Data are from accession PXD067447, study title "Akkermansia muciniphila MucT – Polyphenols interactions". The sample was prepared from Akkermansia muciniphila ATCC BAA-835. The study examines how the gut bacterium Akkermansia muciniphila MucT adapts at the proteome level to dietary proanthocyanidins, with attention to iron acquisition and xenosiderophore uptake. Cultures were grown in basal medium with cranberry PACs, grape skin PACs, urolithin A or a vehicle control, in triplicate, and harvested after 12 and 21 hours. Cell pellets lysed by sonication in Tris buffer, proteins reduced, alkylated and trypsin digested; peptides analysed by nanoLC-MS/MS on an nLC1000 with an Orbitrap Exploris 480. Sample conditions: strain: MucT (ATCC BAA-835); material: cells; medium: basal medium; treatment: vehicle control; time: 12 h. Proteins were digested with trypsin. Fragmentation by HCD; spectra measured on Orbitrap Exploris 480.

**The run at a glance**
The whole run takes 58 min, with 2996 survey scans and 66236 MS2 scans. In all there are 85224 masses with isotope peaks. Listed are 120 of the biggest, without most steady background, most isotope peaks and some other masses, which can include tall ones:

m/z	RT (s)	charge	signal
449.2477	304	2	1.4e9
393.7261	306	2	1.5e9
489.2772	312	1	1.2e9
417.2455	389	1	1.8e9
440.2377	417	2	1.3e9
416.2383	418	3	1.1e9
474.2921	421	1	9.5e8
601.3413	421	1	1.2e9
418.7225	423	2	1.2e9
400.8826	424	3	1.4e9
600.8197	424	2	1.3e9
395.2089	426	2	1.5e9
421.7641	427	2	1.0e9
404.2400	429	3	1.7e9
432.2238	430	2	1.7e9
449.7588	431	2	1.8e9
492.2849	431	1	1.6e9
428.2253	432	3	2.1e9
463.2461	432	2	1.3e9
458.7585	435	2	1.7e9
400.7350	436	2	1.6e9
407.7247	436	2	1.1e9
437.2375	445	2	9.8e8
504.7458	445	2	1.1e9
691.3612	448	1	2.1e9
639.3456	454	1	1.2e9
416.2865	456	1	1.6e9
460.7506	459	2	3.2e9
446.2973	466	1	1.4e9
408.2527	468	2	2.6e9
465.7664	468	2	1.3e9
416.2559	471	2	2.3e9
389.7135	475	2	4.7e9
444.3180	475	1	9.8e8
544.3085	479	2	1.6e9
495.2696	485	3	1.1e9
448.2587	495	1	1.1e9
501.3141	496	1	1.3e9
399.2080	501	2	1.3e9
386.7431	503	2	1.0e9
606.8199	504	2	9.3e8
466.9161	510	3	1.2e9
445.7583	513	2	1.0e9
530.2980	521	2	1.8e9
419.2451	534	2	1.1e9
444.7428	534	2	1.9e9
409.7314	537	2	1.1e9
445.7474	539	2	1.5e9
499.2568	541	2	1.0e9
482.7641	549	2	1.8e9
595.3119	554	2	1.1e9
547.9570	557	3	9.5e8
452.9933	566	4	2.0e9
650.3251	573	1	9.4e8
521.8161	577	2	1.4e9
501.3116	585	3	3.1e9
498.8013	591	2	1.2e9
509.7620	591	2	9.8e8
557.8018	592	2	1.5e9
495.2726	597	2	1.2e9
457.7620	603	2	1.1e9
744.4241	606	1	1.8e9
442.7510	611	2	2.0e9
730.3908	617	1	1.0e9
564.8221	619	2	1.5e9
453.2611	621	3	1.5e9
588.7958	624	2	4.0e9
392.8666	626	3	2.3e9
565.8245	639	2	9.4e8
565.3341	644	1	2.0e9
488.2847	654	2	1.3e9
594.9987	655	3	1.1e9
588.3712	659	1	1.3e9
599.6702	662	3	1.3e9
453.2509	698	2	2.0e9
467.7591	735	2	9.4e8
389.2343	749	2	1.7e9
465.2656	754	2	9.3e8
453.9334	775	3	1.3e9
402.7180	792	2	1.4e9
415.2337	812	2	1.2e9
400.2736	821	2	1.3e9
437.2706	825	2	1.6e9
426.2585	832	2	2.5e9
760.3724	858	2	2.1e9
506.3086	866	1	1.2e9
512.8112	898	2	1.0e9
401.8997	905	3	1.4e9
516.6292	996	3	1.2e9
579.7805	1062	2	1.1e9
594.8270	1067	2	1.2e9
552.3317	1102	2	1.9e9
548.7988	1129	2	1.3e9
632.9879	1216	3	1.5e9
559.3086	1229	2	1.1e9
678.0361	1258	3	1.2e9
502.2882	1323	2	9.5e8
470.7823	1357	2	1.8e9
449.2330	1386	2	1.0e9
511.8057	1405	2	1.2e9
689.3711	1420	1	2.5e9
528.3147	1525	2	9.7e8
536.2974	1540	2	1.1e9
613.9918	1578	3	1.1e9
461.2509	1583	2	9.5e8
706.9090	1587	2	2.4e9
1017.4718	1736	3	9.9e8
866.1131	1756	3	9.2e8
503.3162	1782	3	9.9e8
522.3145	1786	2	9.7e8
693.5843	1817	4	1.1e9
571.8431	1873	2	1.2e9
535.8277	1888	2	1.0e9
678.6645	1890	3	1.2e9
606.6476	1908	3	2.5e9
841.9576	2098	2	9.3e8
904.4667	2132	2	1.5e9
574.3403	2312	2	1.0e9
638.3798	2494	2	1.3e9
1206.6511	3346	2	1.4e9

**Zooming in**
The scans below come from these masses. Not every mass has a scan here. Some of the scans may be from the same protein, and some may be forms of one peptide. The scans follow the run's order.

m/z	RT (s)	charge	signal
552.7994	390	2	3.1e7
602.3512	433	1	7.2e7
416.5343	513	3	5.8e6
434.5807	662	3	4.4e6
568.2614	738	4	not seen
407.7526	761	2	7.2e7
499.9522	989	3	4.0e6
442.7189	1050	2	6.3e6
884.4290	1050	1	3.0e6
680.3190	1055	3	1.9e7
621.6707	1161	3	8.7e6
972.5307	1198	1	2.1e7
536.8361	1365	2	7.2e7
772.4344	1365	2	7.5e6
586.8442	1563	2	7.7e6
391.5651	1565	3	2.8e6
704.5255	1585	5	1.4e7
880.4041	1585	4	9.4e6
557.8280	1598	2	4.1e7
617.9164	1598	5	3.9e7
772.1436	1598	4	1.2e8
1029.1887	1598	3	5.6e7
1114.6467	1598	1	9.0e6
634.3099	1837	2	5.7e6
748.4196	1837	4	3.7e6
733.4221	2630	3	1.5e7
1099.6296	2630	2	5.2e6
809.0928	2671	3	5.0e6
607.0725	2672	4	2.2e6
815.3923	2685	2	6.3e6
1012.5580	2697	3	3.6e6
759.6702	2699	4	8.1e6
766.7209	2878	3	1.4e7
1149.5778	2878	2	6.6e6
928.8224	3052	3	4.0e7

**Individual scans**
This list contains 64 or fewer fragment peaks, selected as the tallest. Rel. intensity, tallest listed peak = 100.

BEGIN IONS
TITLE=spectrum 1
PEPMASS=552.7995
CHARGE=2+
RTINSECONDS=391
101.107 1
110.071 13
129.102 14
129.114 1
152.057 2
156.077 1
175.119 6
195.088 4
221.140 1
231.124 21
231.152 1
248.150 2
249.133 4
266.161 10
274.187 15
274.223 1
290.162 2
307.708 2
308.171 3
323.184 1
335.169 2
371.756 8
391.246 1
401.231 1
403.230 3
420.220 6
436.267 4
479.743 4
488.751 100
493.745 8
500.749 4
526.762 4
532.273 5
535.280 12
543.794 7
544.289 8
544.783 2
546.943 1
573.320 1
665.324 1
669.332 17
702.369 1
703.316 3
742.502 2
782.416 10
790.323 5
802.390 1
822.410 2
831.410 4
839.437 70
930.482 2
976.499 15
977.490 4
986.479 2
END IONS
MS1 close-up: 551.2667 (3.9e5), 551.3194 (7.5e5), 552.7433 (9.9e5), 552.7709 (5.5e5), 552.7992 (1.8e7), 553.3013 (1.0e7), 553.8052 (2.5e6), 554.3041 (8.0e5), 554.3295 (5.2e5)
Match: KHGLHEEVR 99%
Protein: Multifunctional fusion protein (secD, B2UL50)
Annotated peaks:
488.751: y8^2
839.437: y7
669.332: y5
976.499: y8
274.187: y2
110.071: imm(H)
266.161: b2
782.416: y6
544.289: precursor-NH3^2
543.794: precursor-H2O^2
420.220: y7^2
175.119: y1
532.273: y4
831.410: b7
436.267: b4
195.088: HG internal
479.743: y8-H2O^2
249.133: b2-NH3
308.171: HGL internal
403.230: y3
335.169: y5^2
822.410: y7-NH3
930.482: b8
248.150: b2-H2O
702.369: b6
573.320: b5
323.184: b3
101.107: a1
129.114: imm(R)

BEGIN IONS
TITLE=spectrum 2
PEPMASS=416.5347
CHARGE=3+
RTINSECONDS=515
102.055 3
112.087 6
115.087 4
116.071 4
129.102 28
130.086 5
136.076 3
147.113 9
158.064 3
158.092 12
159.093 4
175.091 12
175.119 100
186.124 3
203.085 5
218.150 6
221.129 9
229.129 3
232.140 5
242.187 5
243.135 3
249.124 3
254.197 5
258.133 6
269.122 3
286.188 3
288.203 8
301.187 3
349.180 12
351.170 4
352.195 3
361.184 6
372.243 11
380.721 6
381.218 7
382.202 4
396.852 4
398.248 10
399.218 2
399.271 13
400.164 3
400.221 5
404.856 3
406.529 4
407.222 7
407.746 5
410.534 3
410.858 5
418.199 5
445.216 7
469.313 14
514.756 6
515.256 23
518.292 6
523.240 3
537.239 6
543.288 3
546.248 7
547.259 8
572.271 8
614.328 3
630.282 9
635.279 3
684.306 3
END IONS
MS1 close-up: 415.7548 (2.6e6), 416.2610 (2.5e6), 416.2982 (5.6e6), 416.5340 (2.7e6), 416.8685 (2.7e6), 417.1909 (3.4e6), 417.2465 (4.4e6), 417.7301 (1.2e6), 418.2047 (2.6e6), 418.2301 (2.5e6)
Match: SDRGERWGER 90%
Protein: RNA helicase (Amuc_0452, B2UNH8)
Annotated peaks:
175.119: y1
349.180: y8^3
158.092: y1-NH3
572.271: y9-NH3^2
547.259: y4
445.216: y7^2
514.756: y8-NH3^2
537.239: b9^2
112.087: imm(R-NH3)
361.184: y3
410.858: precursor-NH3^3
351.170: b6^2
159.093: imm(W)
410.534: precursor-H2O^3
102.055: imm(E)
684.306: b6-NH3

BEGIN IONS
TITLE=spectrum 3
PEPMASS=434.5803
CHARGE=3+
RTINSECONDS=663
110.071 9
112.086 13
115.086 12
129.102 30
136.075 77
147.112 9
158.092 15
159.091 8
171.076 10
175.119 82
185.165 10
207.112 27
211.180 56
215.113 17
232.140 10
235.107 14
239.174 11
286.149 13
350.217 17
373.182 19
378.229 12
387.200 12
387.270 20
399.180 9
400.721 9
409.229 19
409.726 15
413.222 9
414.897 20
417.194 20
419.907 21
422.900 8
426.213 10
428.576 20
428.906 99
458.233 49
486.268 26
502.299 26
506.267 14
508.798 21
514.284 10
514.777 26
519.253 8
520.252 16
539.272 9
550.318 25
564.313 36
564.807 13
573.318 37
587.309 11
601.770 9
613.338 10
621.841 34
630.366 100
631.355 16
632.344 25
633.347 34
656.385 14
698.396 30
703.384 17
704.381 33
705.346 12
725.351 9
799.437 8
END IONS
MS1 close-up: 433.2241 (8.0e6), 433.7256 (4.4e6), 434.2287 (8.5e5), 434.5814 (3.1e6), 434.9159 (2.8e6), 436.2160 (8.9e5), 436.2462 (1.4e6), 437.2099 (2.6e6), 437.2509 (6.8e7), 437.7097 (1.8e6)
Match: RESLTGRDIVR 99%
Protein: Multifunctional fusion protein (secD, B2UL50)
Annotated peaks:
428.906: precursor-NH3^3
175.119: y1
458.233: b8^2
573.318: y10^2
564.313: b10^2
698.396: y6-NH3
502.299: y4
486.268: b4
514.777: b9^2
508.798: y9^2
428.576: precursor-H2O^3
387.270: y3
373.182: b3
158.092: y1-NH3
506.267: b9-NH3^2
112.086: imm(R-NH3)
564.807: y10-NH3^2
286.149: b2
587.309: b5
400.721: b7^2
799.437: y7-NH3

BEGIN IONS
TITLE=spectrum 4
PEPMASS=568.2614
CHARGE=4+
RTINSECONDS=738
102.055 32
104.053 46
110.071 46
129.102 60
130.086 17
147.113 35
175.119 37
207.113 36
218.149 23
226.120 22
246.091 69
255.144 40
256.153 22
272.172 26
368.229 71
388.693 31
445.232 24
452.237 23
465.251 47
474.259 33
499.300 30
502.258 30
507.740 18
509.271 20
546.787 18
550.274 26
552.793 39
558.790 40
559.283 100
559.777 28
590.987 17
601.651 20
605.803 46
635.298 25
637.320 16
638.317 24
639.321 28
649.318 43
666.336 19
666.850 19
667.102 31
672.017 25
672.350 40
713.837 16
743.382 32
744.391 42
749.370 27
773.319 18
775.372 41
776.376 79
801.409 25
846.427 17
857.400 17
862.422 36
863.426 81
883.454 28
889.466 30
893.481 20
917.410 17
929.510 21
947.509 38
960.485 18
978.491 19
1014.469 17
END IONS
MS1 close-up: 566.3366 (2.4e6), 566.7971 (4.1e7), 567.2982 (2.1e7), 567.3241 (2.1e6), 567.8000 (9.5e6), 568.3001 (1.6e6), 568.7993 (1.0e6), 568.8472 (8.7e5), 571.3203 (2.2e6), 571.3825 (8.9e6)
Match: MPQTGEEAESPQKGDSWQHK 90%
Protein: RNA helicase (Amuc_0452, B2UNH8)
Annotated peaks:
129.102: y1-H2O
605.803: y10^2
110.071: imm(H)
104.053: imm(M)
649.318: y11^2
147.113: y1
102.055: imm(E)
749.370: y13^2
773.319: b7
857.400: y7
130.086: y1-NH3
713.837: y12^2

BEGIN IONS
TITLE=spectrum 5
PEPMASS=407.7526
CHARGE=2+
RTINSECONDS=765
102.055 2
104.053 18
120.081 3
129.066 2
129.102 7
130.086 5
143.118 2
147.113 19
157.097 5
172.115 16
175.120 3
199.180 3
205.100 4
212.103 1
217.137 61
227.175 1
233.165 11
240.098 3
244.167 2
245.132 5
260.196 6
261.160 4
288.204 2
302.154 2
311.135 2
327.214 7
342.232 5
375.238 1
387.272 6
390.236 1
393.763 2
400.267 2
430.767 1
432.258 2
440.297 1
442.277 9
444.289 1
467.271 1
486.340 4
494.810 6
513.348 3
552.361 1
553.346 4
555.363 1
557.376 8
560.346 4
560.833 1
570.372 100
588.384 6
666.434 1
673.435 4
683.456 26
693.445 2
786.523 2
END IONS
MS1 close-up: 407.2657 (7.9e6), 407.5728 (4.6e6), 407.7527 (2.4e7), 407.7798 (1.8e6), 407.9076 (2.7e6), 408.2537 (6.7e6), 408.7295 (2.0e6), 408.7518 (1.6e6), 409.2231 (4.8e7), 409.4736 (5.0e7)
Match: MIGLRPK 99%
Protein: RNA helicase (Amuc_0452, B2UNH8)
Annotated peaks:
570.372: y5
217.137: a2
683.456: y6
147.113: y1
104.053: imm(M)
327.214: GLR internal
129.102: y1-H2O
245.132: b2
130.086: y1-NH3
342.232: y6^2
553.346: y5-NH3
513.348: y4
400.267: y3
244.167: y2
302.154: b3
440.297: IGLR internal
666.434: y6-NH3

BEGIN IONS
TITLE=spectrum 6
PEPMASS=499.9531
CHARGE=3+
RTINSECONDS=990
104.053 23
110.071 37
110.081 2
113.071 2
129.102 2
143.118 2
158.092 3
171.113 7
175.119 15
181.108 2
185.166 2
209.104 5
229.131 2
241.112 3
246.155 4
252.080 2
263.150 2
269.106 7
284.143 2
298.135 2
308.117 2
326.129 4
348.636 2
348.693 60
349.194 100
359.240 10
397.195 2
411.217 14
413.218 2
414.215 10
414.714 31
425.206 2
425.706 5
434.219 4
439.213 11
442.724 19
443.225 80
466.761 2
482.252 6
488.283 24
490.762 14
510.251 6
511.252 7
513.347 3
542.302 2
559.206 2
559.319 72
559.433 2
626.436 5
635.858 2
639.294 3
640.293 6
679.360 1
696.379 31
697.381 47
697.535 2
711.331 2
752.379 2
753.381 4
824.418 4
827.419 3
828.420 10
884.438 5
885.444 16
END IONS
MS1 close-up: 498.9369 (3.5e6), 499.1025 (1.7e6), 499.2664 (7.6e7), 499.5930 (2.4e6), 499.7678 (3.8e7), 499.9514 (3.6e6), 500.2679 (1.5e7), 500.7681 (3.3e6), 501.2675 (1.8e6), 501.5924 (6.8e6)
Match: LNSTGANDVIIRPK 60%
Protein: Multifunctional fusion protein (secD, B2UL50), if the peptide is right
Annotated peaks:
640.293: b7-H2O
626.436: y5
513.347: y4
129.102: y1-H2O
635.858: y12^2
298.135: b3-NH3

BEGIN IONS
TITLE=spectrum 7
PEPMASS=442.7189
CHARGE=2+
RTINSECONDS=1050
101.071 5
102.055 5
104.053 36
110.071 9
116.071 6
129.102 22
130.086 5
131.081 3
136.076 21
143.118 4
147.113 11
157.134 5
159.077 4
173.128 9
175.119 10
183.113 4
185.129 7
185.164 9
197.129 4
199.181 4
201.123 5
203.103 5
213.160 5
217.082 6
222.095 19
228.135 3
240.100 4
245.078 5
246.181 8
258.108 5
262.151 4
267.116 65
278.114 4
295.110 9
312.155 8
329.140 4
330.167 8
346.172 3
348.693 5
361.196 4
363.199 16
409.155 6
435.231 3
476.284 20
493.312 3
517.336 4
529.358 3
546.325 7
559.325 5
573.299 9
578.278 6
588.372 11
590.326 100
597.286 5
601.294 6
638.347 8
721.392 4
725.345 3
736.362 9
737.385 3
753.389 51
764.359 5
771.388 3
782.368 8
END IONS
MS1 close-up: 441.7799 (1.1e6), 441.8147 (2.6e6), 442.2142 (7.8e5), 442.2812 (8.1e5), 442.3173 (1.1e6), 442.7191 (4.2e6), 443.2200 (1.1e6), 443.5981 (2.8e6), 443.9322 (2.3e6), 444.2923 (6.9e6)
Match: MYNLTSR 99%
Protein: Multifunctional fusion protein (secD, B2UL50)
Annotated peaks:
590.326: y5
267.116: a2
753.389: y6
104.053: imm(M)
136.076: imm(Y)
476.284: y4
363.199: y3
175.119: y1
736.362: y6-NH3
573.299: y5-NH3
295.110: b2
409.155: b3
278.114: YN internal
262.151: y2
228.135: NL internal
346.172: y3-NH3

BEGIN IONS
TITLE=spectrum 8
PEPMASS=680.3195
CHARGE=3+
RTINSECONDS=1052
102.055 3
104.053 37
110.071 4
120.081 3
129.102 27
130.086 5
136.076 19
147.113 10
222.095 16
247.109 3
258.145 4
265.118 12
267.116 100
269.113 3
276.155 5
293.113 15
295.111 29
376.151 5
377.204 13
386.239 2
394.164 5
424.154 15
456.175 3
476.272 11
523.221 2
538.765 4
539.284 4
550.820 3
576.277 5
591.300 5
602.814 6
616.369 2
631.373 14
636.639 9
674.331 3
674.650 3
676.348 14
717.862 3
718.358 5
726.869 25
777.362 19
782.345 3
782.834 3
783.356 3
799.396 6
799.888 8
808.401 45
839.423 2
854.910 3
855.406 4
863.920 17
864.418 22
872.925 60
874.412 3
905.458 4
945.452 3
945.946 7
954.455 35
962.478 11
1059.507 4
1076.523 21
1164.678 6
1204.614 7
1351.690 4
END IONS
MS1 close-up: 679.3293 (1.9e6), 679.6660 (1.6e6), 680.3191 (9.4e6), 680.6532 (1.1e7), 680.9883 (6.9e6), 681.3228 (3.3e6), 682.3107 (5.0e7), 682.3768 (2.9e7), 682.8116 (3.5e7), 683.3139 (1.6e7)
Match: MYEYTFKNGKGEDVTEK 99%
Protein: Multifunctional fusion protein (secD, B2UL50)
Annotated peaks:
267.116: a2
872.925: y15^2
808.401: y14^2
104.053: imm(M)
954.455: y16^2
295.111: b2
129.102: y1-H2O
726.869: y13^2
864.418: y15-NH3^2
1076.523: y10
136.076: imm(Y)
777.362: y7
863.920: y15-H2O^2
293.113: YE internal
424.154: b3
676.348: y12^2
377.204: y3
265.118: YT internal
476.272: y4
962.478: y9
147.113: y1
636.639: y16^3
799.888: y14-NH3^2
1204.614: y11
945.946: y16-NH3^2
799.396: y14-H2O^2
602.814: y11^2
276.155: y2
376.151: EYT-H2O internal
130.086: y1-NH3
718.358: y13-NH3^2
591.300: y5
394.164: EYT internal
905.458: y8
538.765: y10^2
258.145: y2-H2O
1351.690: y12
717.862: y13-H2O^2
674.650: precursor-NH3^3
120.081: imm(F)
102.055: imm(E)
247.109: YT-H2O internal
456.175: YEY internal
945.452: y9-NH3
782.345: b13^2

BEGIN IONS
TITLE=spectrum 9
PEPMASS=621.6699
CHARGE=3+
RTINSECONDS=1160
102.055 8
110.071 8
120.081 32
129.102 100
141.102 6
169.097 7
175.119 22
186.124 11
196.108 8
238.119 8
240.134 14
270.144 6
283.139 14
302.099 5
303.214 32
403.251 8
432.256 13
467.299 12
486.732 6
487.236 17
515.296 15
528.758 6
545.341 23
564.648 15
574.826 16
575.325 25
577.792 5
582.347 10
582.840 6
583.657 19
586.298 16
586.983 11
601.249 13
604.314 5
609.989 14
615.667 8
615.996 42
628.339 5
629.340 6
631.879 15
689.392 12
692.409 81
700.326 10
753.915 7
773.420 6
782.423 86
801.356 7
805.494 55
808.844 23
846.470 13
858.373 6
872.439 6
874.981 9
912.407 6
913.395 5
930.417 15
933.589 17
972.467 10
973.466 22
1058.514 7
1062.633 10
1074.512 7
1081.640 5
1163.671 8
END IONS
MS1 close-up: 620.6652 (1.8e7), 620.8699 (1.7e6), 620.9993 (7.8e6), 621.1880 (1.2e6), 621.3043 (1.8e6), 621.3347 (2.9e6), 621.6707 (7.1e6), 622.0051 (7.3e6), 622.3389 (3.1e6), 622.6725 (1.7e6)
Match: NGKGEDVTEKIFLEKR 99%
Protein: Multifunctional fusion protein (secD, B2UL50)
Annotated peaks:
782.423: y13^2
692.409: y5
805.494: y6
615.996: precursor-NH3^3
303.214: y2
120.081: imm(F)
545.341: y4
175.119: y1
583.657: y15^3
933.589: y7
586.298: b11^2
930.417: b9
631.879: y10^2
564.648: y14^3
283.139: b3-NH3
432.256: y3
846.470: y14^2
467.299: y7^2
689.392: y11^2
186.124: GK internal
700.326: b7
1062.633: y8
582.347: y9^2
874.981: y15^2
615.667: precursor-H2O^3
1163.671: y9
403.251: y6^2
102.055: imm(E)
753.915: y12^2
1058.514: b10
912.407: b9-H2O
773.420: y13-H2O^2
302.099: GED internal
577.792: b11-NH3^2
913.395: b9-NH3

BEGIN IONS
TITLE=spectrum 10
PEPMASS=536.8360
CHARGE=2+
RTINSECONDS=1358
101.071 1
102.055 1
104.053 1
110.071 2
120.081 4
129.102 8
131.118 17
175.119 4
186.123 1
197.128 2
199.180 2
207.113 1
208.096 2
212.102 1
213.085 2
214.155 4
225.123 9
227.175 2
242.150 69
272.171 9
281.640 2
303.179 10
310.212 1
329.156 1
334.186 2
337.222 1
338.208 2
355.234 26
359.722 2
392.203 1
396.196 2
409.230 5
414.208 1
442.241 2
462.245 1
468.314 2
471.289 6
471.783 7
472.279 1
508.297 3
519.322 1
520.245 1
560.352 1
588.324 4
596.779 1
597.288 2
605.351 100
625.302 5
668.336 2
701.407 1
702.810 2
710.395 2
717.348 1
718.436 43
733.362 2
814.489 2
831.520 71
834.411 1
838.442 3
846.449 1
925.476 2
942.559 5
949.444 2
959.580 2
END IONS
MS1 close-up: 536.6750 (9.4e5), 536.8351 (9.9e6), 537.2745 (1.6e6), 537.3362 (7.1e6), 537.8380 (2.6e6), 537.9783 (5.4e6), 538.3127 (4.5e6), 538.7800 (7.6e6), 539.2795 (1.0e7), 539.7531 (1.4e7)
Match: LQILPVHPR 99%
Protein: Multifunctional fusion protein (secD, B2UL50)
Annotated peaks:
605.351: y5
831.520: y7
242.150: b2
718.436: y6
355.234: b3
303.179: y5^2
225.123: b2-NH3
272.171: y2
471.783: y8-NH3^2
409.230: y3
942.559: y8-NH3
214.155: a2
588.324: y5-NH3
175.119: y1
508.297: y4
334.186: PVH internal
959.580: y8
199.180: IL-CO internal
359.722: y6^2
110.071: imm(H)
468.314: b4
197.128: PV internal
814.489: y7-NH3
338.208: b3-NH3
227.175: IL internal
101.071: imm(Q)
392.203: y3-NH3
701.407: y6-NH3
337.222: b3-H2O
310.212: LPV internal

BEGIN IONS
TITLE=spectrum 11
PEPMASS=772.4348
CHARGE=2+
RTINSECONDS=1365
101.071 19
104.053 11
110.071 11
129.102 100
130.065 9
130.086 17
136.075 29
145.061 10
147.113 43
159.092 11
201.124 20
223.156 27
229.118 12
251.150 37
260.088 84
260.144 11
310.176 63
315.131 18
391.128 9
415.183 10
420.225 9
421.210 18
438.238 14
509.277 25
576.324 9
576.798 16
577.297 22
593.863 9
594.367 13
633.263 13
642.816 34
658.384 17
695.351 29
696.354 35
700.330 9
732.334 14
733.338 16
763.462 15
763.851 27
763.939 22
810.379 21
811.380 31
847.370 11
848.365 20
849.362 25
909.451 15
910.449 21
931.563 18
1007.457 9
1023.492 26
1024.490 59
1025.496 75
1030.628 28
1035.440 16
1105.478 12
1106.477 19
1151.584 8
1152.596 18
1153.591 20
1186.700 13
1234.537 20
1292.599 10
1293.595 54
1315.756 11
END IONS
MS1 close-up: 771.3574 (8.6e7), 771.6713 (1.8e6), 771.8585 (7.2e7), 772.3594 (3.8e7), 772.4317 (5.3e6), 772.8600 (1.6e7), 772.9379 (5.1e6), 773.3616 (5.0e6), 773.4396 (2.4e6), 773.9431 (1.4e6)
Match: EVEGVVNKLSLTQK 90%
Protein: Multifunctional fusion protein (secD, B2UL50)
Annotated peaks:
129.102: y1-H2O
147.113: y1
1030.628: y9
201.124: a2
101.071: imm(Q)
931.563: y8
658.384: y12^2
130.086: y1-NH3
594.367: y11^2 isotope
229.118: b2
1315.756: y12
415.183: b4
593.863: y11^2
Likely co-fragmented peptide: SGDMKNVDWAQYK, charge 2, m/z 771.36; its peaks: b2 145.061, b3 260.088, y2 310.176, b4 391.128, y3 438.238, b6 633.263, y5 695.351, b7 732.334, y6 810.379, y7 909.451, y8 1023.492, y9 1151.584

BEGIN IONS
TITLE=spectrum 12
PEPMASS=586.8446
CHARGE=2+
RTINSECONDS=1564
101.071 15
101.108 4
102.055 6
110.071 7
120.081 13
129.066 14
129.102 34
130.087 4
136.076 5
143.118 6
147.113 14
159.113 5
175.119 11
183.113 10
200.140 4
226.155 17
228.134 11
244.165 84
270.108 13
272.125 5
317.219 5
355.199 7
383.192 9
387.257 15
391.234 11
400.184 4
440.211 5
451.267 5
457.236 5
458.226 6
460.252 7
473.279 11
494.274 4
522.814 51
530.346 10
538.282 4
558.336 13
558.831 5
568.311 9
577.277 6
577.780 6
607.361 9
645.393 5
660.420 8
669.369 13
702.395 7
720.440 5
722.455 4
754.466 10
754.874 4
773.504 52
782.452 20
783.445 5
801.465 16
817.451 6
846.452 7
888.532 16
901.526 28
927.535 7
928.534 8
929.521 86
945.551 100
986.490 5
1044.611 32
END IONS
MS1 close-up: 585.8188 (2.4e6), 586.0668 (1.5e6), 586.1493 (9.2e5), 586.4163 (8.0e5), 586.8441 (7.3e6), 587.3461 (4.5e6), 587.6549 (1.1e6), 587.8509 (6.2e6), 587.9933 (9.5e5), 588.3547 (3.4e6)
Match: GAVGDIRIFPK 99%
Protein: RNA helicase (Amuc_0452, B2UNH8)
Annotated peaks:
945.551: y8
929.521: b9
244.165: y2
773.504: y6
522.814: y9^2
129.102: y1-H2O
901.526: a9
782.452: b8
226.155: y2-H2O
888.532: y7
101.071: a2
387.257: y6^2
129.066: b2
147.113: y1
120.081: imm(F)
669.369: b7
558.336: y10^2
473.279: y8^2
228.134: b3
391.234: y3
530.346: IRIF internal
928.534: y8-NH3
660.420: y5
927.535: y8-H2O
272.125: VGD internal
130.087: y1-NH3
400.184: b5
101.108: imm(K)
200.140: a3

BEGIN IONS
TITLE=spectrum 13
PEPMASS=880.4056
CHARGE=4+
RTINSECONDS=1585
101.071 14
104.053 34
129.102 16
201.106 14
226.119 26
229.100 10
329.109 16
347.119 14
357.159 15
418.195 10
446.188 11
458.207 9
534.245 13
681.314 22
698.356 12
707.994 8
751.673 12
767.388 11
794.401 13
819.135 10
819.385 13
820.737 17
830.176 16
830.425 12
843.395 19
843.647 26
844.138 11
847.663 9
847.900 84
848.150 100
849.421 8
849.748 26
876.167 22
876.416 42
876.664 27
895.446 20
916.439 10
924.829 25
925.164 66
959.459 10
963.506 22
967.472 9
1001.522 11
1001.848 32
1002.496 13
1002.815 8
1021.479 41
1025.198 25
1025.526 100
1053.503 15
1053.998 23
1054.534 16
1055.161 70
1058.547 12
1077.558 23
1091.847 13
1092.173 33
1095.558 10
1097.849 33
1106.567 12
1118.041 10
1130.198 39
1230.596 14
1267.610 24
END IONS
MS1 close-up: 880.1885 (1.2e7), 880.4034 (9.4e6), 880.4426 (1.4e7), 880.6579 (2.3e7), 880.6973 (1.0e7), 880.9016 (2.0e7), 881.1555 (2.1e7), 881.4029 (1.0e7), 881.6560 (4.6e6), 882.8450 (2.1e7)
Match: MPQTGEEAESPQKGDSWQHKGDTVTLFMNGGR 90%
Protein: RNA helicase (Amuc_0452, B2UNH8)
Annotated peaks:
104.053: imm(M)
1267.610: y12
1053.998: y19^2 isotope
1077.558: y10-H2O
681.314: y6
895.446: y8
357.159: b3
1053.503: y19^2
101.071: imm(Q)
201.106: a2
534.245: y5
794.401: y7
698.356: y13^2
1095.558: y10
229.100: b2
458.207: b4
967.472: y17^2

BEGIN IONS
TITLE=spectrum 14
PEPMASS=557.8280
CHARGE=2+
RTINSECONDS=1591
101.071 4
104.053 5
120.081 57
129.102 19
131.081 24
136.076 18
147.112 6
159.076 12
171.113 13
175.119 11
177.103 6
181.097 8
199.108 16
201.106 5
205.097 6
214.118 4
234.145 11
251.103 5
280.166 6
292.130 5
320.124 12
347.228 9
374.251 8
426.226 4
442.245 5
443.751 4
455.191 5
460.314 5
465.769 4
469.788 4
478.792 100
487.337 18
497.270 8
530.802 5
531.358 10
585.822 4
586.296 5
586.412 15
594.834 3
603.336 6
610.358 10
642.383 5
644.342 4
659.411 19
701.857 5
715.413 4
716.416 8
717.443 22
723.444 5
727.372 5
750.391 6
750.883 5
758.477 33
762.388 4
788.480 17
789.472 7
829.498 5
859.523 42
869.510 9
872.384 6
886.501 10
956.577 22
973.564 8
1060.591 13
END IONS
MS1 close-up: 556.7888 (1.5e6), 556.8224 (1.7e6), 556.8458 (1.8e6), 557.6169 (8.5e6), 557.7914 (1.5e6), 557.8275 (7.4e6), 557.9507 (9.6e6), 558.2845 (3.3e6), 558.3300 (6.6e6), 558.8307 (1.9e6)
Match: SAPTVQAILSK 99%
Protein: Multifunctional fusion protein (secD, B2UL50)
Annotated peaks:
478.792: y9^2
859.523: y8
758.477: y7
131.081: a2
956.577: y9
129.102: y1-H2O
659.411: y6
199.108: PT internal
171.113: PT-CO internal
159.076: b2
234.145: y2
610.358: PTVQAI internal
347.228: y3
497.270: PTVQA internal
181.097: PT-H2O internal
147.112: y1
460.314: y4
642.383: y6-NH3
469.788: y9-H2O^2
101.071: imm(Q)
Likely co-fragmented peptide: FGDYQSNAAMVLAKR, charge 3, m/z 557.62; its peaks: y1 175.119, b2 205.097, b3 320.124, y3 374.251, y4 487.337, y6 717.443, y7 788.480, y9 973.564, y10 1060.591

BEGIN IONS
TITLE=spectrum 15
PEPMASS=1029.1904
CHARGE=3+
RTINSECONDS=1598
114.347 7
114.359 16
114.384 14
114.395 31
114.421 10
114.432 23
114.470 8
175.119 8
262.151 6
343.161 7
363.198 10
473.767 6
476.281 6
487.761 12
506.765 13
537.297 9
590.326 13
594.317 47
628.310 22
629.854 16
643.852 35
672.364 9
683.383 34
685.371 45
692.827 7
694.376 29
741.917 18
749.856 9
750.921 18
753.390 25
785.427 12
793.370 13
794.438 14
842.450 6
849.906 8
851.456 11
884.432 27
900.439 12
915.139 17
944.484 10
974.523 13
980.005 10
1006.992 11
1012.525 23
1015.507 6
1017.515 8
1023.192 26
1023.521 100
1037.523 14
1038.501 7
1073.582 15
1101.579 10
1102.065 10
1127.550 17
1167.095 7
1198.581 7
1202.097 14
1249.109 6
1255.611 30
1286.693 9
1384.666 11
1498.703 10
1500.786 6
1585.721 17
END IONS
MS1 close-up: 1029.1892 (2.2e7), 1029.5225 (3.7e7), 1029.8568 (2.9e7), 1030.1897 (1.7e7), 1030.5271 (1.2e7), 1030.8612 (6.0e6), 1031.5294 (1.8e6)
Against scan 7, this peptide measures about 2201.13 Da heavier. Recurring here: scan 7's y1, y2, y3, y4, y5 and y6.
Match: AGVDLARPGHVNVTLSNEGADKMYNLTSR 99%
Protein: Multifunctional fusion protein (secD, B2UL50)
Annotated peaks:
1023.521: precursor-NH3^3
594.317: b12^2
685.371: b14-H2O^2
643.852: b13^2
683.383: b7
1255.611: y11
694.376: b14^2
884.432: y7
1023.192: precursor-H2O^3
753.390: y6
1012.525: y8
628.310: y11^2
750.921: b15^2
741.917: b15-H2O^2
1127.550: y9
1585.721: y14
1073.582: b11
1202.097: y22^2
1037.523: b21^2
794.438: b16^2
506.765: y8^2
793.370: y14^2
590.326: y5
974.523: b10
487.761: b10^2
785.427: b16-H2O^2
900.439: y16^2
1006.992: y18^2
1384.666: y12
851.456: b17^2
363.198: y3
1498.703: y13
980.005: b20^2
944.484: b19^2
1101.579: b22^2
749.856: y13^2
1286.693: b13
537.297: b11^2
849.906: y15^2
175.119: y1
1198.581: y10
692.827: y12^2
1167.095: b23^2
343.161: b4
476.281: y4
842.450: b17-H2O^2
262.151: y2

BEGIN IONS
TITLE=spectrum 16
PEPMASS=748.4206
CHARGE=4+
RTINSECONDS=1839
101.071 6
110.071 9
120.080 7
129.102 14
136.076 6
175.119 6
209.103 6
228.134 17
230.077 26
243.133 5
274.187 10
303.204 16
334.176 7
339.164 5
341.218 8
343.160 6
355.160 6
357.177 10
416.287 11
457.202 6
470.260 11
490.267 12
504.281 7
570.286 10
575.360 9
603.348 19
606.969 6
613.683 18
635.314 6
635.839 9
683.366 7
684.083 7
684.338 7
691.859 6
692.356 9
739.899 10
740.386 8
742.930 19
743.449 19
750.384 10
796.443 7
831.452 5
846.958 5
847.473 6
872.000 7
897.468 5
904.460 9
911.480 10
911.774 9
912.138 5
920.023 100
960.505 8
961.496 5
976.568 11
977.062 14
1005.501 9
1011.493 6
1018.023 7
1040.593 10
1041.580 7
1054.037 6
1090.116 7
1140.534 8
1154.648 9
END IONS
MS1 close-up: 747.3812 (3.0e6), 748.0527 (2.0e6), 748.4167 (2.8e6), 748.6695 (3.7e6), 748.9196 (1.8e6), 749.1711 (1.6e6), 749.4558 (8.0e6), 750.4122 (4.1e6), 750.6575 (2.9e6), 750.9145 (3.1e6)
Match: DNLNLIEVQIPAADPAKREETKAILTK 90%
Protein: Multifunctional fusion protein (secD, B2UL50)
Annotated peaks:
920.023: y17^2
230.077: b2
742.930: y13^2
613.683: y17^3
977.062: y18^2 isotope
129.102: y1-H2O
470.260: NLIE internal
976.568: y18^2
570.286: b5
357.177: EVQ internal
1040.593: y19^2
911.480: b8
1154.648: y21^2
341.218: LNL internal
683.366: b6
1090.116: y20^2
343.160: b3
457.202: b4
101.071: imm(Q)
355.160: PAAD internal
339.164: EVQ-H2O internal

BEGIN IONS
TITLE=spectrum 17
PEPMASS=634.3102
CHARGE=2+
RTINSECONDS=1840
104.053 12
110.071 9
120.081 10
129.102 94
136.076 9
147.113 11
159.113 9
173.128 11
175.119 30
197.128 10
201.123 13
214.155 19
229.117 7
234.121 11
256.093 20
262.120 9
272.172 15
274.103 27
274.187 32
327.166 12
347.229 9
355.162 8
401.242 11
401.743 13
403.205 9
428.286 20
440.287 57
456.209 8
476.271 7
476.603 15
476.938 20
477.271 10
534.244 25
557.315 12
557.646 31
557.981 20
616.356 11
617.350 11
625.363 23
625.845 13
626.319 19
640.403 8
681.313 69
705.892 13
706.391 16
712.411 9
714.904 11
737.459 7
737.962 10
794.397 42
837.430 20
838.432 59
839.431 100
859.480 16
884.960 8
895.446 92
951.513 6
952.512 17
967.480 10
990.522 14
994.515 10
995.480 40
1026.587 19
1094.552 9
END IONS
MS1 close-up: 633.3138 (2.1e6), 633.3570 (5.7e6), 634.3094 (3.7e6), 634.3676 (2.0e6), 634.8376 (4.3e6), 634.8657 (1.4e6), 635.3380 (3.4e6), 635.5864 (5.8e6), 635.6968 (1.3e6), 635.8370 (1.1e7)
Relative to scan 13, the neutral mass is about 2250.99 Da lighter. Recurring here: scan 13's y5, y6, y7 and y8.
Match: GDTVTLFMNGGR 99%
Protein: RNA helicase (Amuc_0452, B2UNH8)
Annotated peaks:
895.446: y8
681.313: y6
794.397: y7
175.119: y1
274.103: b3
534.244: y5
256.093: b3-H2O
104.053: imm(M)
120.081: imm(F)
994.515: y9
403.205: y4
355.162: b4-H2O
456.209: b5-H2O

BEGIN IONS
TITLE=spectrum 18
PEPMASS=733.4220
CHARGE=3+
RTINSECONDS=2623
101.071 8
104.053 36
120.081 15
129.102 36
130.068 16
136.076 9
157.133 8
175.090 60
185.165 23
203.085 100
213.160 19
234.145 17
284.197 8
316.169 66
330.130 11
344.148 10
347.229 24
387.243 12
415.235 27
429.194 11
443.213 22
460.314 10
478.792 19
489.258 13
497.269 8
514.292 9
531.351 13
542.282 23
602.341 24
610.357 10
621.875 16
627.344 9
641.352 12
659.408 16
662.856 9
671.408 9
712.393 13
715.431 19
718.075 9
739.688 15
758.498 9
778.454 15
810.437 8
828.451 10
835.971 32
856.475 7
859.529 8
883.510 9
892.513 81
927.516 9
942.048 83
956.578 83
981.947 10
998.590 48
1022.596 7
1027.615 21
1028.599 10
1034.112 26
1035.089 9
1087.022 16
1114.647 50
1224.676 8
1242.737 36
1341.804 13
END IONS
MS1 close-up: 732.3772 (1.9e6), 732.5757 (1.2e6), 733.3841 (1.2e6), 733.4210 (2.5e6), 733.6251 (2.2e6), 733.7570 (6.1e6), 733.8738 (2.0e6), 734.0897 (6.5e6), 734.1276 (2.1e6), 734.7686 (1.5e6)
Compared with scan 14, the neutral mass is about 1083.60 Da heavier. Recurring here: scan 14's y2, y3, y4, y6, y8, y9 and y9^2.
Match: MAIVLDDVVKSAPTVQAILSK 99%
Protein: Multifunctional fusion protein (secD, B2UL50)
Annotated peaks:
203.085: b2
942.048: y18^2
956.578: y9
892.513: y17^2
316.169: b3
175.090: a2
1114.647: y11
998.590: y19^2
129.102: y1-H2O
1242.737: y12
104.053: imm(M)
835.971: y16^2
415.235: b4
1034.112: y20^2
347.229: y3
185.165: IV-CO internal
443.213: VLDD internal
1027.615: y10
213.160: IV internal
478.792: y9^2
234.145: y2
621.875: y12^2
659.408: y6
778.454: y15^2
1341.804: y13
531.351: y5
387.243: a4
330.130: DDV internal
460.314: y4
344.148: LDD internal
610.357: PTVQAI internal
883.510: y17-H2O^2
671.408: y13^2
859.529: y8
101.071: imm(Q)
1224.676: b12-H2O
497.269: PTVQA internal
284.197: AIV internal

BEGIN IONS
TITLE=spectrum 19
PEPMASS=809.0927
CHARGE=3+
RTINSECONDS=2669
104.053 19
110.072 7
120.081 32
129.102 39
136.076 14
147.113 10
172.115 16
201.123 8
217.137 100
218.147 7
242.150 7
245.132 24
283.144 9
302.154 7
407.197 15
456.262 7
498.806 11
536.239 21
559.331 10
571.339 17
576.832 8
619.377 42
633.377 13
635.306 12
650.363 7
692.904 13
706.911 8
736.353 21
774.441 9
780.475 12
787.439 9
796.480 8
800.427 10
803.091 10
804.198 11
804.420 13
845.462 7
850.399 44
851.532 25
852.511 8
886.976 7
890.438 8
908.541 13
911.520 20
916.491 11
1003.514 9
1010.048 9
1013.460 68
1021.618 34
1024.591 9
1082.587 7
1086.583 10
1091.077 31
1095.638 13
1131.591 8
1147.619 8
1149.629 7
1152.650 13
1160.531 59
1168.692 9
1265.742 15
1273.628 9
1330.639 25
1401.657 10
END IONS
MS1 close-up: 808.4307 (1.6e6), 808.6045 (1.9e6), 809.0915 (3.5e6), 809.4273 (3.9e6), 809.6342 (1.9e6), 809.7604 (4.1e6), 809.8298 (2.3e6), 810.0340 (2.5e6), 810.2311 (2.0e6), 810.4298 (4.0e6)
Compared with scan 5, the neutral mass is about 1610.77 Da heavier. The peaks in common include scan 5's b2, b3 and y1. Shifted by that mass, divided by the ion's charge: scan 5's y6^2 to 1147.619 (y20^2 here).
Match: MIGLRPKDIAGLFYNTVEMEK 99%
Protein: RNA helicase (Amuc_0452, B2UNH8)
Annotated peaks:
217.137: a2
1013.460: y8
1160.531: y9
850.399: y7
129.102: y1-H2O
120.081: imm(F)
1091.077: y19^2
1330.639: y11
245.132: b2
536.239: y4
736.353: y6
911.520: b8
104.053: imm(M)
571.339: b5
1265.742: b12
407.197: y3
136.076: imm(Y)
1095.638: b10
1152.650: b11
633.377: b12^2
635.306: y5
803.091: precursor-H2O^3
147.113: y1
1401.657: y12
1010.048: b18^2
1273.628: y10
1024.591: b9
706.911: b13^2
1147.619: y20^2
201.123: TV internal
576.832: b11^2
796.480: b7
886.976: b16-H2O^2
845.462: b15^2
302.154: b3
242.150: IAG internal
456.262: b8^2

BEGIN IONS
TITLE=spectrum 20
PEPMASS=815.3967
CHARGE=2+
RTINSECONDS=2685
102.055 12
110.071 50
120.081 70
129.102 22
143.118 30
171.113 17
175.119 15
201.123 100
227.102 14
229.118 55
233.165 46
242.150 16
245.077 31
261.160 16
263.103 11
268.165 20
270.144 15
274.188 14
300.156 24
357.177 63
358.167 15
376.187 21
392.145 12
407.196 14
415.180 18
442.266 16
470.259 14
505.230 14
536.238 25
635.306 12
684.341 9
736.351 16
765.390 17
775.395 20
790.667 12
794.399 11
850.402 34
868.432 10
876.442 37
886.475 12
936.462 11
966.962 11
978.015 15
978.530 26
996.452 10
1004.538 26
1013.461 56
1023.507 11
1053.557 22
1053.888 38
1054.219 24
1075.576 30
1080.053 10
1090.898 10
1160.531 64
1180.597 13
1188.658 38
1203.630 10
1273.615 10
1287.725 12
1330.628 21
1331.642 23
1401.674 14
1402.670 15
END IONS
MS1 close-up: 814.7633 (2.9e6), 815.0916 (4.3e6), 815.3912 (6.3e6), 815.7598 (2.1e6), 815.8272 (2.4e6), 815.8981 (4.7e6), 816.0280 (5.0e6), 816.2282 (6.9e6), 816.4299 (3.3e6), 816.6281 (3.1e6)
Relative to scan 19, the neutral mass is about 795.48 Da lighter. Recurring here: scan 19's y5, y6, y7, y8, y9, y10, y11 and y12. Shifted by that mass: that scan's b9 to 229.118 (b2 here), b10 to 300.156 (b3 here), b11 to 357.177 (b4 here), b12 to 470.259 (b5 here).
Match: DIAGLFYNTVEMEK 99%
Protein: RNA helicase (Amuc_0452, B2UNH8)
Annotated peaks:
201.123: a2
120.081: imm(F)
1160.531: y9
357.177: b4
1013.461: y8
229.118: b2
850.402: y7
143.118: GL-CO internal
536.238: y4
300.156: b3
1331.642: y11 isotope
129.102: y1-H2O
1330.628: y11
171.113: GL internal
242.150: IAG internal
442.266: a5
736.351: y6
1402.670: y12 isotope
1401.674: y12
407.196: y3
470.259: b5
102.055: imm(E)
635.306: y5
1273.615: y10
Likely co-fragmented peptide: LFDELGIEPEIYHLNEAHGLAAAFHVLAKTGSVEEVR, charge 5, m/z 815.83; its peaks: y1 175.119, b2 261.160, y2 274.188, b3 376.187, b4 505.230, y7 775.395, y8 876.442, y9 1004.538, y10 1075.576, y11 1188.658, y12 1287.725

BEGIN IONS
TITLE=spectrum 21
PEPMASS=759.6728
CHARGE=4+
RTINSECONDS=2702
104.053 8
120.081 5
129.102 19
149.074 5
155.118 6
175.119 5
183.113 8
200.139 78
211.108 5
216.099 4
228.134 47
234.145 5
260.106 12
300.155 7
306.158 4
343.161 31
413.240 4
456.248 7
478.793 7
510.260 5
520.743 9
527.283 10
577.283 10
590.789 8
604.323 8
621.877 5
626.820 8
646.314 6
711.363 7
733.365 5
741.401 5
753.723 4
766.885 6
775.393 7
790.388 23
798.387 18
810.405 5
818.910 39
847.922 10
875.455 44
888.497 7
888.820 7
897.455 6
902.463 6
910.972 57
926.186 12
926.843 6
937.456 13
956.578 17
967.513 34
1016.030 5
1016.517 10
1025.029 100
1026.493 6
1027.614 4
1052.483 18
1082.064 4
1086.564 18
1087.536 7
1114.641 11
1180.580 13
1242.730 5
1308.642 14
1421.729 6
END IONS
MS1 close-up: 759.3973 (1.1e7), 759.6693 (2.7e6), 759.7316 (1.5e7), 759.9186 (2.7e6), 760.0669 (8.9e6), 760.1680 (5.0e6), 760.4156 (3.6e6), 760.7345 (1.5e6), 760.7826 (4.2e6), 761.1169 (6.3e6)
Relative to scan 18, this peptide measures about 837.42 Da heavier. The peaks in common include that scan's y2, y9, y9^2, y10, y11 and y12^2.
Match: MQLGHDRMAIVLDDVVKSAPTVQAILSK 90%
Protein: Multifunctional fusion protein (secD, B2UL50)
Annotated peaks:
129.102: y1-H2O
798.387: b14^2
956.578: y9
926.186: y26^3
260.106: b2
1114.641: y11
577.283: b10^2
847.922: b15^2
520.743: b9^2
626.820: b11^2
104.053: imm(M)
478.793: y9^2
888.497: y25^3
897.455: b16^2
621.877: y12^2
234.145: y2
1027.614: y10
Likely co-fragmented peptide: NLDLALSQIQKDFGENAIMR, charge 3, m/z 759.40; its peaks: y1 175.119, b2 228.134, y2 306.158, b3 343.161, b4 456.248, b5 527.283, y5 604.323, y6 733.365, y7 790.388, y8 937.456, y9 1052.483, y10 1180.580, y11 1308.642, y12 1421.729

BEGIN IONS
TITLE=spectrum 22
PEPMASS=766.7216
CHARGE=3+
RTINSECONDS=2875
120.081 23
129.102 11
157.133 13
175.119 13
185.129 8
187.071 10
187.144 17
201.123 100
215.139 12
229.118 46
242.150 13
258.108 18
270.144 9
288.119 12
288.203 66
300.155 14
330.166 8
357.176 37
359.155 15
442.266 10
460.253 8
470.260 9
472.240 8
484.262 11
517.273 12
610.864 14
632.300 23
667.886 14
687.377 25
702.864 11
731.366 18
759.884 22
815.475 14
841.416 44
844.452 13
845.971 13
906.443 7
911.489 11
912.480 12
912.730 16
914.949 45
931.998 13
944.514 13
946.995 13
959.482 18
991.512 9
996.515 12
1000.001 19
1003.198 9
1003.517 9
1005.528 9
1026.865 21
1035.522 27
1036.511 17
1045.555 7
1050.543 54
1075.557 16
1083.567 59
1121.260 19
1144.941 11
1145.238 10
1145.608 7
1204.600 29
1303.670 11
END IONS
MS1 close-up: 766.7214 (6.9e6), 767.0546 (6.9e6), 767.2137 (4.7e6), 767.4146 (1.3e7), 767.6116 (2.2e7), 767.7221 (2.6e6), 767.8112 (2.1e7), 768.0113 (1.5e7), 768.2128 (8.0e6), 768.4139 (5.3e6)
Relative to scan 20, this peptide measures about 668.36 Da heavier. Shared peaks include that scan's b2, b3, b4 and b5. Moved by the same mass: scan 20's y3 to 1075.557 (y10 here), y4 to 1204.600 (y11 here), y5 to 1303.670 (y12 here).
Match: DIAGLFYNTVEMEKGAVGDIR 99%
Protein: RNA helicase (Amuc_0452, B2UNH8)
Annotated peaks:
201.123: a2
288.203: y2
229.118: b2
914.949: y16^2
841.416: y15^2
357.176: b4
1204.600: y11
1035.522: y19^2
687.377: y7
120.081: imm(F)
759.884: y14^2
1000.001: y18^2
1075.557: y10
300.155: b3
815.475: y8
157.133: IA-CO internal
242.150: IAG internal
175.119: y1
944.514: y9
702.864: y13^2
1303.670: y12
442.266: a5
470.260: b5
185.129: IA internal
460.253: y4
906.443: y16-NH3^2
Likely co-fragmented peptide: ITDAAIVAAATLSDRYISDRFLPDKAVDLVDEAAAR, charge 5, m/z 767.41; its peaks: b2 215.139, b3 330.166, b5 472.240, y5 517.273, y6 632.300, y7 731.366, y8 844.452, y9 959.482

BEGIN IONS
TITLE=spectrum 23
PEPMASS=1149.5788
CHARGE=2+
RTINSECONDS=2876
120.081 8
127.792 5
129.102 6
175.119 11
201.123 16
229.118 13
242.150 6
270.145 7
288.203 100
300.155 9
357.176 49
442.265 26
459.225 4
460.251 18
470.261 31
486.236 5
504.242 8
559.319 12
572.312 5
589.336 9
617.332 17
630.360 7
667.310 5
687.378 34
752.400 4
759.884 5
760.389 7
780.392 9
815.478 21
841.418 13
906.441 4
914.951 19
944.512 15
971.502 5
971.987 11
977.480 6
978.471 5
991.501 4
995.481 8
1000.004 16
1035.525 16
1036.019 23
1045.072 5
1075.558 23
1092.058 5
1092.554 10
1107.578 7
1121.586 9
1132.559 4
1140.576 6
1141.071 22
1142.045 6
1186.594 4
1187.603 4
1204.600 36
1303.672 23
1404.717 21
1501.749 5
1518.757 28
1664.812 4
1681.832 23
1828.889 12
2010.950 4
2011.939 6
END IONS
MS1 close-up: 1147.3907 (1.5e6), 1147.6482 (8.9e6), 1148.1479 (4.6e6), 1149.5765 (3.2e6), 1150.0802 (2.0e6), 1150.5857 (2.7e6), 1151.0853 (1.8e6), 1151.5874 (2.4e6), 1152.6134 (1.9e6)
Same neutral mass as scan 22, in a different charge state and at about the same time. Shared peaks include that scan's y10, y11, y12, y14^2, y15^2, y16^2, y18^2 and y19^2.
Match: DIAGLFYNTVEMEKGAVGDIR 99%
Protein: RNA helicase (Amuc_0452, B2UNH8)
Annotated peaks:
288.203: y2
357.176: b4
1204.600: y11
687.378: y7
470.261: b5
1518.757: y14
442.265: a5
1075.558: y10
1303.672: y12
1036.019: y19^2 isotope
1681.832: y15
1141.071: precursor-NH3^2
1404.717: y13
815.478: y8
914.951: y16^2
460.251: y4
617.332: b6
1035.525: y19^2
201.123: a2
1000.004: y18^2
944.512: y9
229.118: b2
841.418: y15^2
1828.889: y16
559.319: y5
175.119: y1
1092.554: y20^2 isotope
589.336: a6
780.392: b7
300.155: b3
120.081: imm(F)
995.481: b9
760.389: y14^2 isotope
630.360: y6
1140.576: precursor-H2O^2
2011.939: b19 isotope
977.480: b9-H2O
242.150: IAG internal
759.884: y14^2
1092.058: y20^2
978.471: b9-NH3
1501.749: y14-NH3
971.502: y17^2
1187.603: y11-H2O isotope
906.441: y16-NH3^2
1664.812: y15-NH3
2010.950: b19
752.400: a7
991.501: y18-NH3^2
1186.594: y11-H2O

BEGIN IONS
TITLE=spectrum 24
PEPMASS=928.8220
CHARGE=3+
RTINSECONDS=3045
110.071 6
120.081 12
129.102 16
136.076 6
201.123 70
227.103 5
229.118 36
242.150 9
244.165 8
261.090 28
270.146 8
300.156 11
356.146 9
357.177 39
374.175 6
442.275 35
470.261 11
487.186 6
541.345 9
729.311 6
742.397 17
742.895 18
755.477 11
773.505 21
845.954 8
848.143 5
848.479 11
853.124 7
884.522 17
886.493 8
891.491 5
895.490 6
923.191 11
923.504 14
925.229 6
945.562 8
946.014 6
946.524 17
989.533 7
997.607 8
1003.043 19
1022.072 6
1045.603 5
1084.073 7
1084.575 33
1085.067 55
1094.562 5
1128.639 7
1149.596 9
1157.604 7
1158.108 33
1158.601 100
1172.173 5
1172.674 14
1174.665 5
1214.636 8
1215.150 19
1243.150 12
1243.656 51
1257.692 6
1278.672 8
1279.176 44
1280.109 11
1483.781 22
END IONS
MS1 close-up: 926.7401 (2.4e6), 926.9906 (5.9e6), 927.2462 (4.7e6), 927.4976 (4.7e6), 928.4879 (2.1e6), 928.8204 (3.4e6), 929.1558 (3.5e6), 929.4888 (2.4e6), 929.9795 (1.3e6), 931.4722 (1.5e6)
Match: not identified

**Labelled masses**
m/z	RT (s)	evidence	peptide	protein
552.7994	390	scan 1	KHGLHEEVR	secD
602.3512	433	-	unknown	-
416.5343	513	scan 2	SDRGERWGER	RNA helicase (B2UNH8)
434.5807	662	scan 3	RESLTGRDIVR	secD
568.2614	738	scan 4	MPQTGEEAESPQKGDSWQHK	RNA helicase (B2UNH8)
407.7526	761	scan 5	MIGLRPK	RNA helicase (B2UNH8)
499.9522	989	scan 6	LNSTGANDVIIRPK (uncertain)	secD, if the peptide is right
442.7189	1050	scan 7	MYNLTSR	secD
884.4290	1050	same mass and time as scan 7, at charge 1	MYNLTSR	secD
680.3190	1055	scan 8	MYEYTFKNGKGEDVTEK	secD
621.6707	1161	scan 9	NGKGEDVTEKIFLEKR	secD
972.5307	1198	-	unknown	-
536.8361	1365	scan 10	LQILPVHPR	secD
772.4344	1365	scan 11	EVEGVVNKLSLTQK	secD
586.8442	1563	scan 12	GAVGDIRIFPK	RNA helicase (B2UNH8)
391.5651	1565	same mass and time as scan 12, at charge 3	GAVGDIRIFPK	RNA helicase (B2UNH8)
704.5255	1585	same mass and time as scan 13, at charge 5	MPQTGEEAESPQKGDSWQHKGDTVTLFMNGGR	RNA helicase (B2UNH8)
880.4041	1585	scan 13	MPQTGEEAESPQKGDSWQHKGDTVTLFMNGGR	RNA helicase (B2UNH8)
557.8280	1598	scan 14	SAPTVQAILSK	secD
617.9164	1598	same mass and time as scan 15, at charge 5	AGVDLARPGHVNVTLSNEGADKMYNLTSR	secD
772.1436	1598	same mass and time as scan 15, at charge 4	AGVDLARPGHVNVTLSNEGADKMYNLTSR	secD
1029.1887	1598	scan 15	AGVDLARPGHVNVTLSNEGADKMYNLTSR	secD
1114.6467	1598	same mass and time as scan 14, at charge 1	SAPTVQAILSK	secD
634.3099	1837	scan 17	GDTVTLFMNGGR	RNA helicase (B2UNH8)
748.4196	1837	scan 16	DNLNLIEVQIPAADPAKREETKAILTK	secD
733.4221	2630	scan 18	MAIVLDDVVKSAPTVQAILSK	secD
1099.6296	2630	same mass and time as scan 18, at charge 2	MAIVLDDVVKSAPTVQAILSK	secD
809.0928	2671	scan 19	MIGLRPKDIAGLFYNTVEMEK	RNA helicase (B2UNH8)
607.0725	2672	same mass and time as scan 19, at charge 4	MIGLRPKDIAGLFYNTVEMEK	RNA helicase (B2UNH8)
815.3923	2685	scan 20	DIAGLFYNTVEMEK	RNA helicase (B2UNH8)
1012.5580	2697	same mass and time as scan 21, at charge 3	MQLGHDRMAIVLDDVVKSAPTVQAILSK	secD
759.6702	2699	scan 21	MQLGHDRMAIVLDDVVKSAPTVQAILSK	secD
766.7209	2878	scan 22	DIAGLFYNTVEMEKGAVGDIR	RNA helicase (B2UNH8)
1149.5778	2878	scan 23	DIAGLFYNTVEMEKGAVGDIR	RNA helicase (B2UNH8)
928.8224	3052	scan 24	unknown	-

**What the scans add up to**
- Scans 1, 3, 7, 8, 9, 10, 11, 14, 15, 16, 18 and 21: 12 peptides of Multifunctional fusion protein (secD, B2UL50). These scans cover residues 126-152, 156-164, 181-270, 544-557 and 778-786 of its 793 residues. Scan 6 may belong here too.
- Scans 2, 4, 5, 12, 13, 17, 19, 20, 22 and 23: 9 peptides of RNA helicase (Amuc_0452, B2UNH8). These scans cover residues 445-508 and 585-594 of its 604 residues.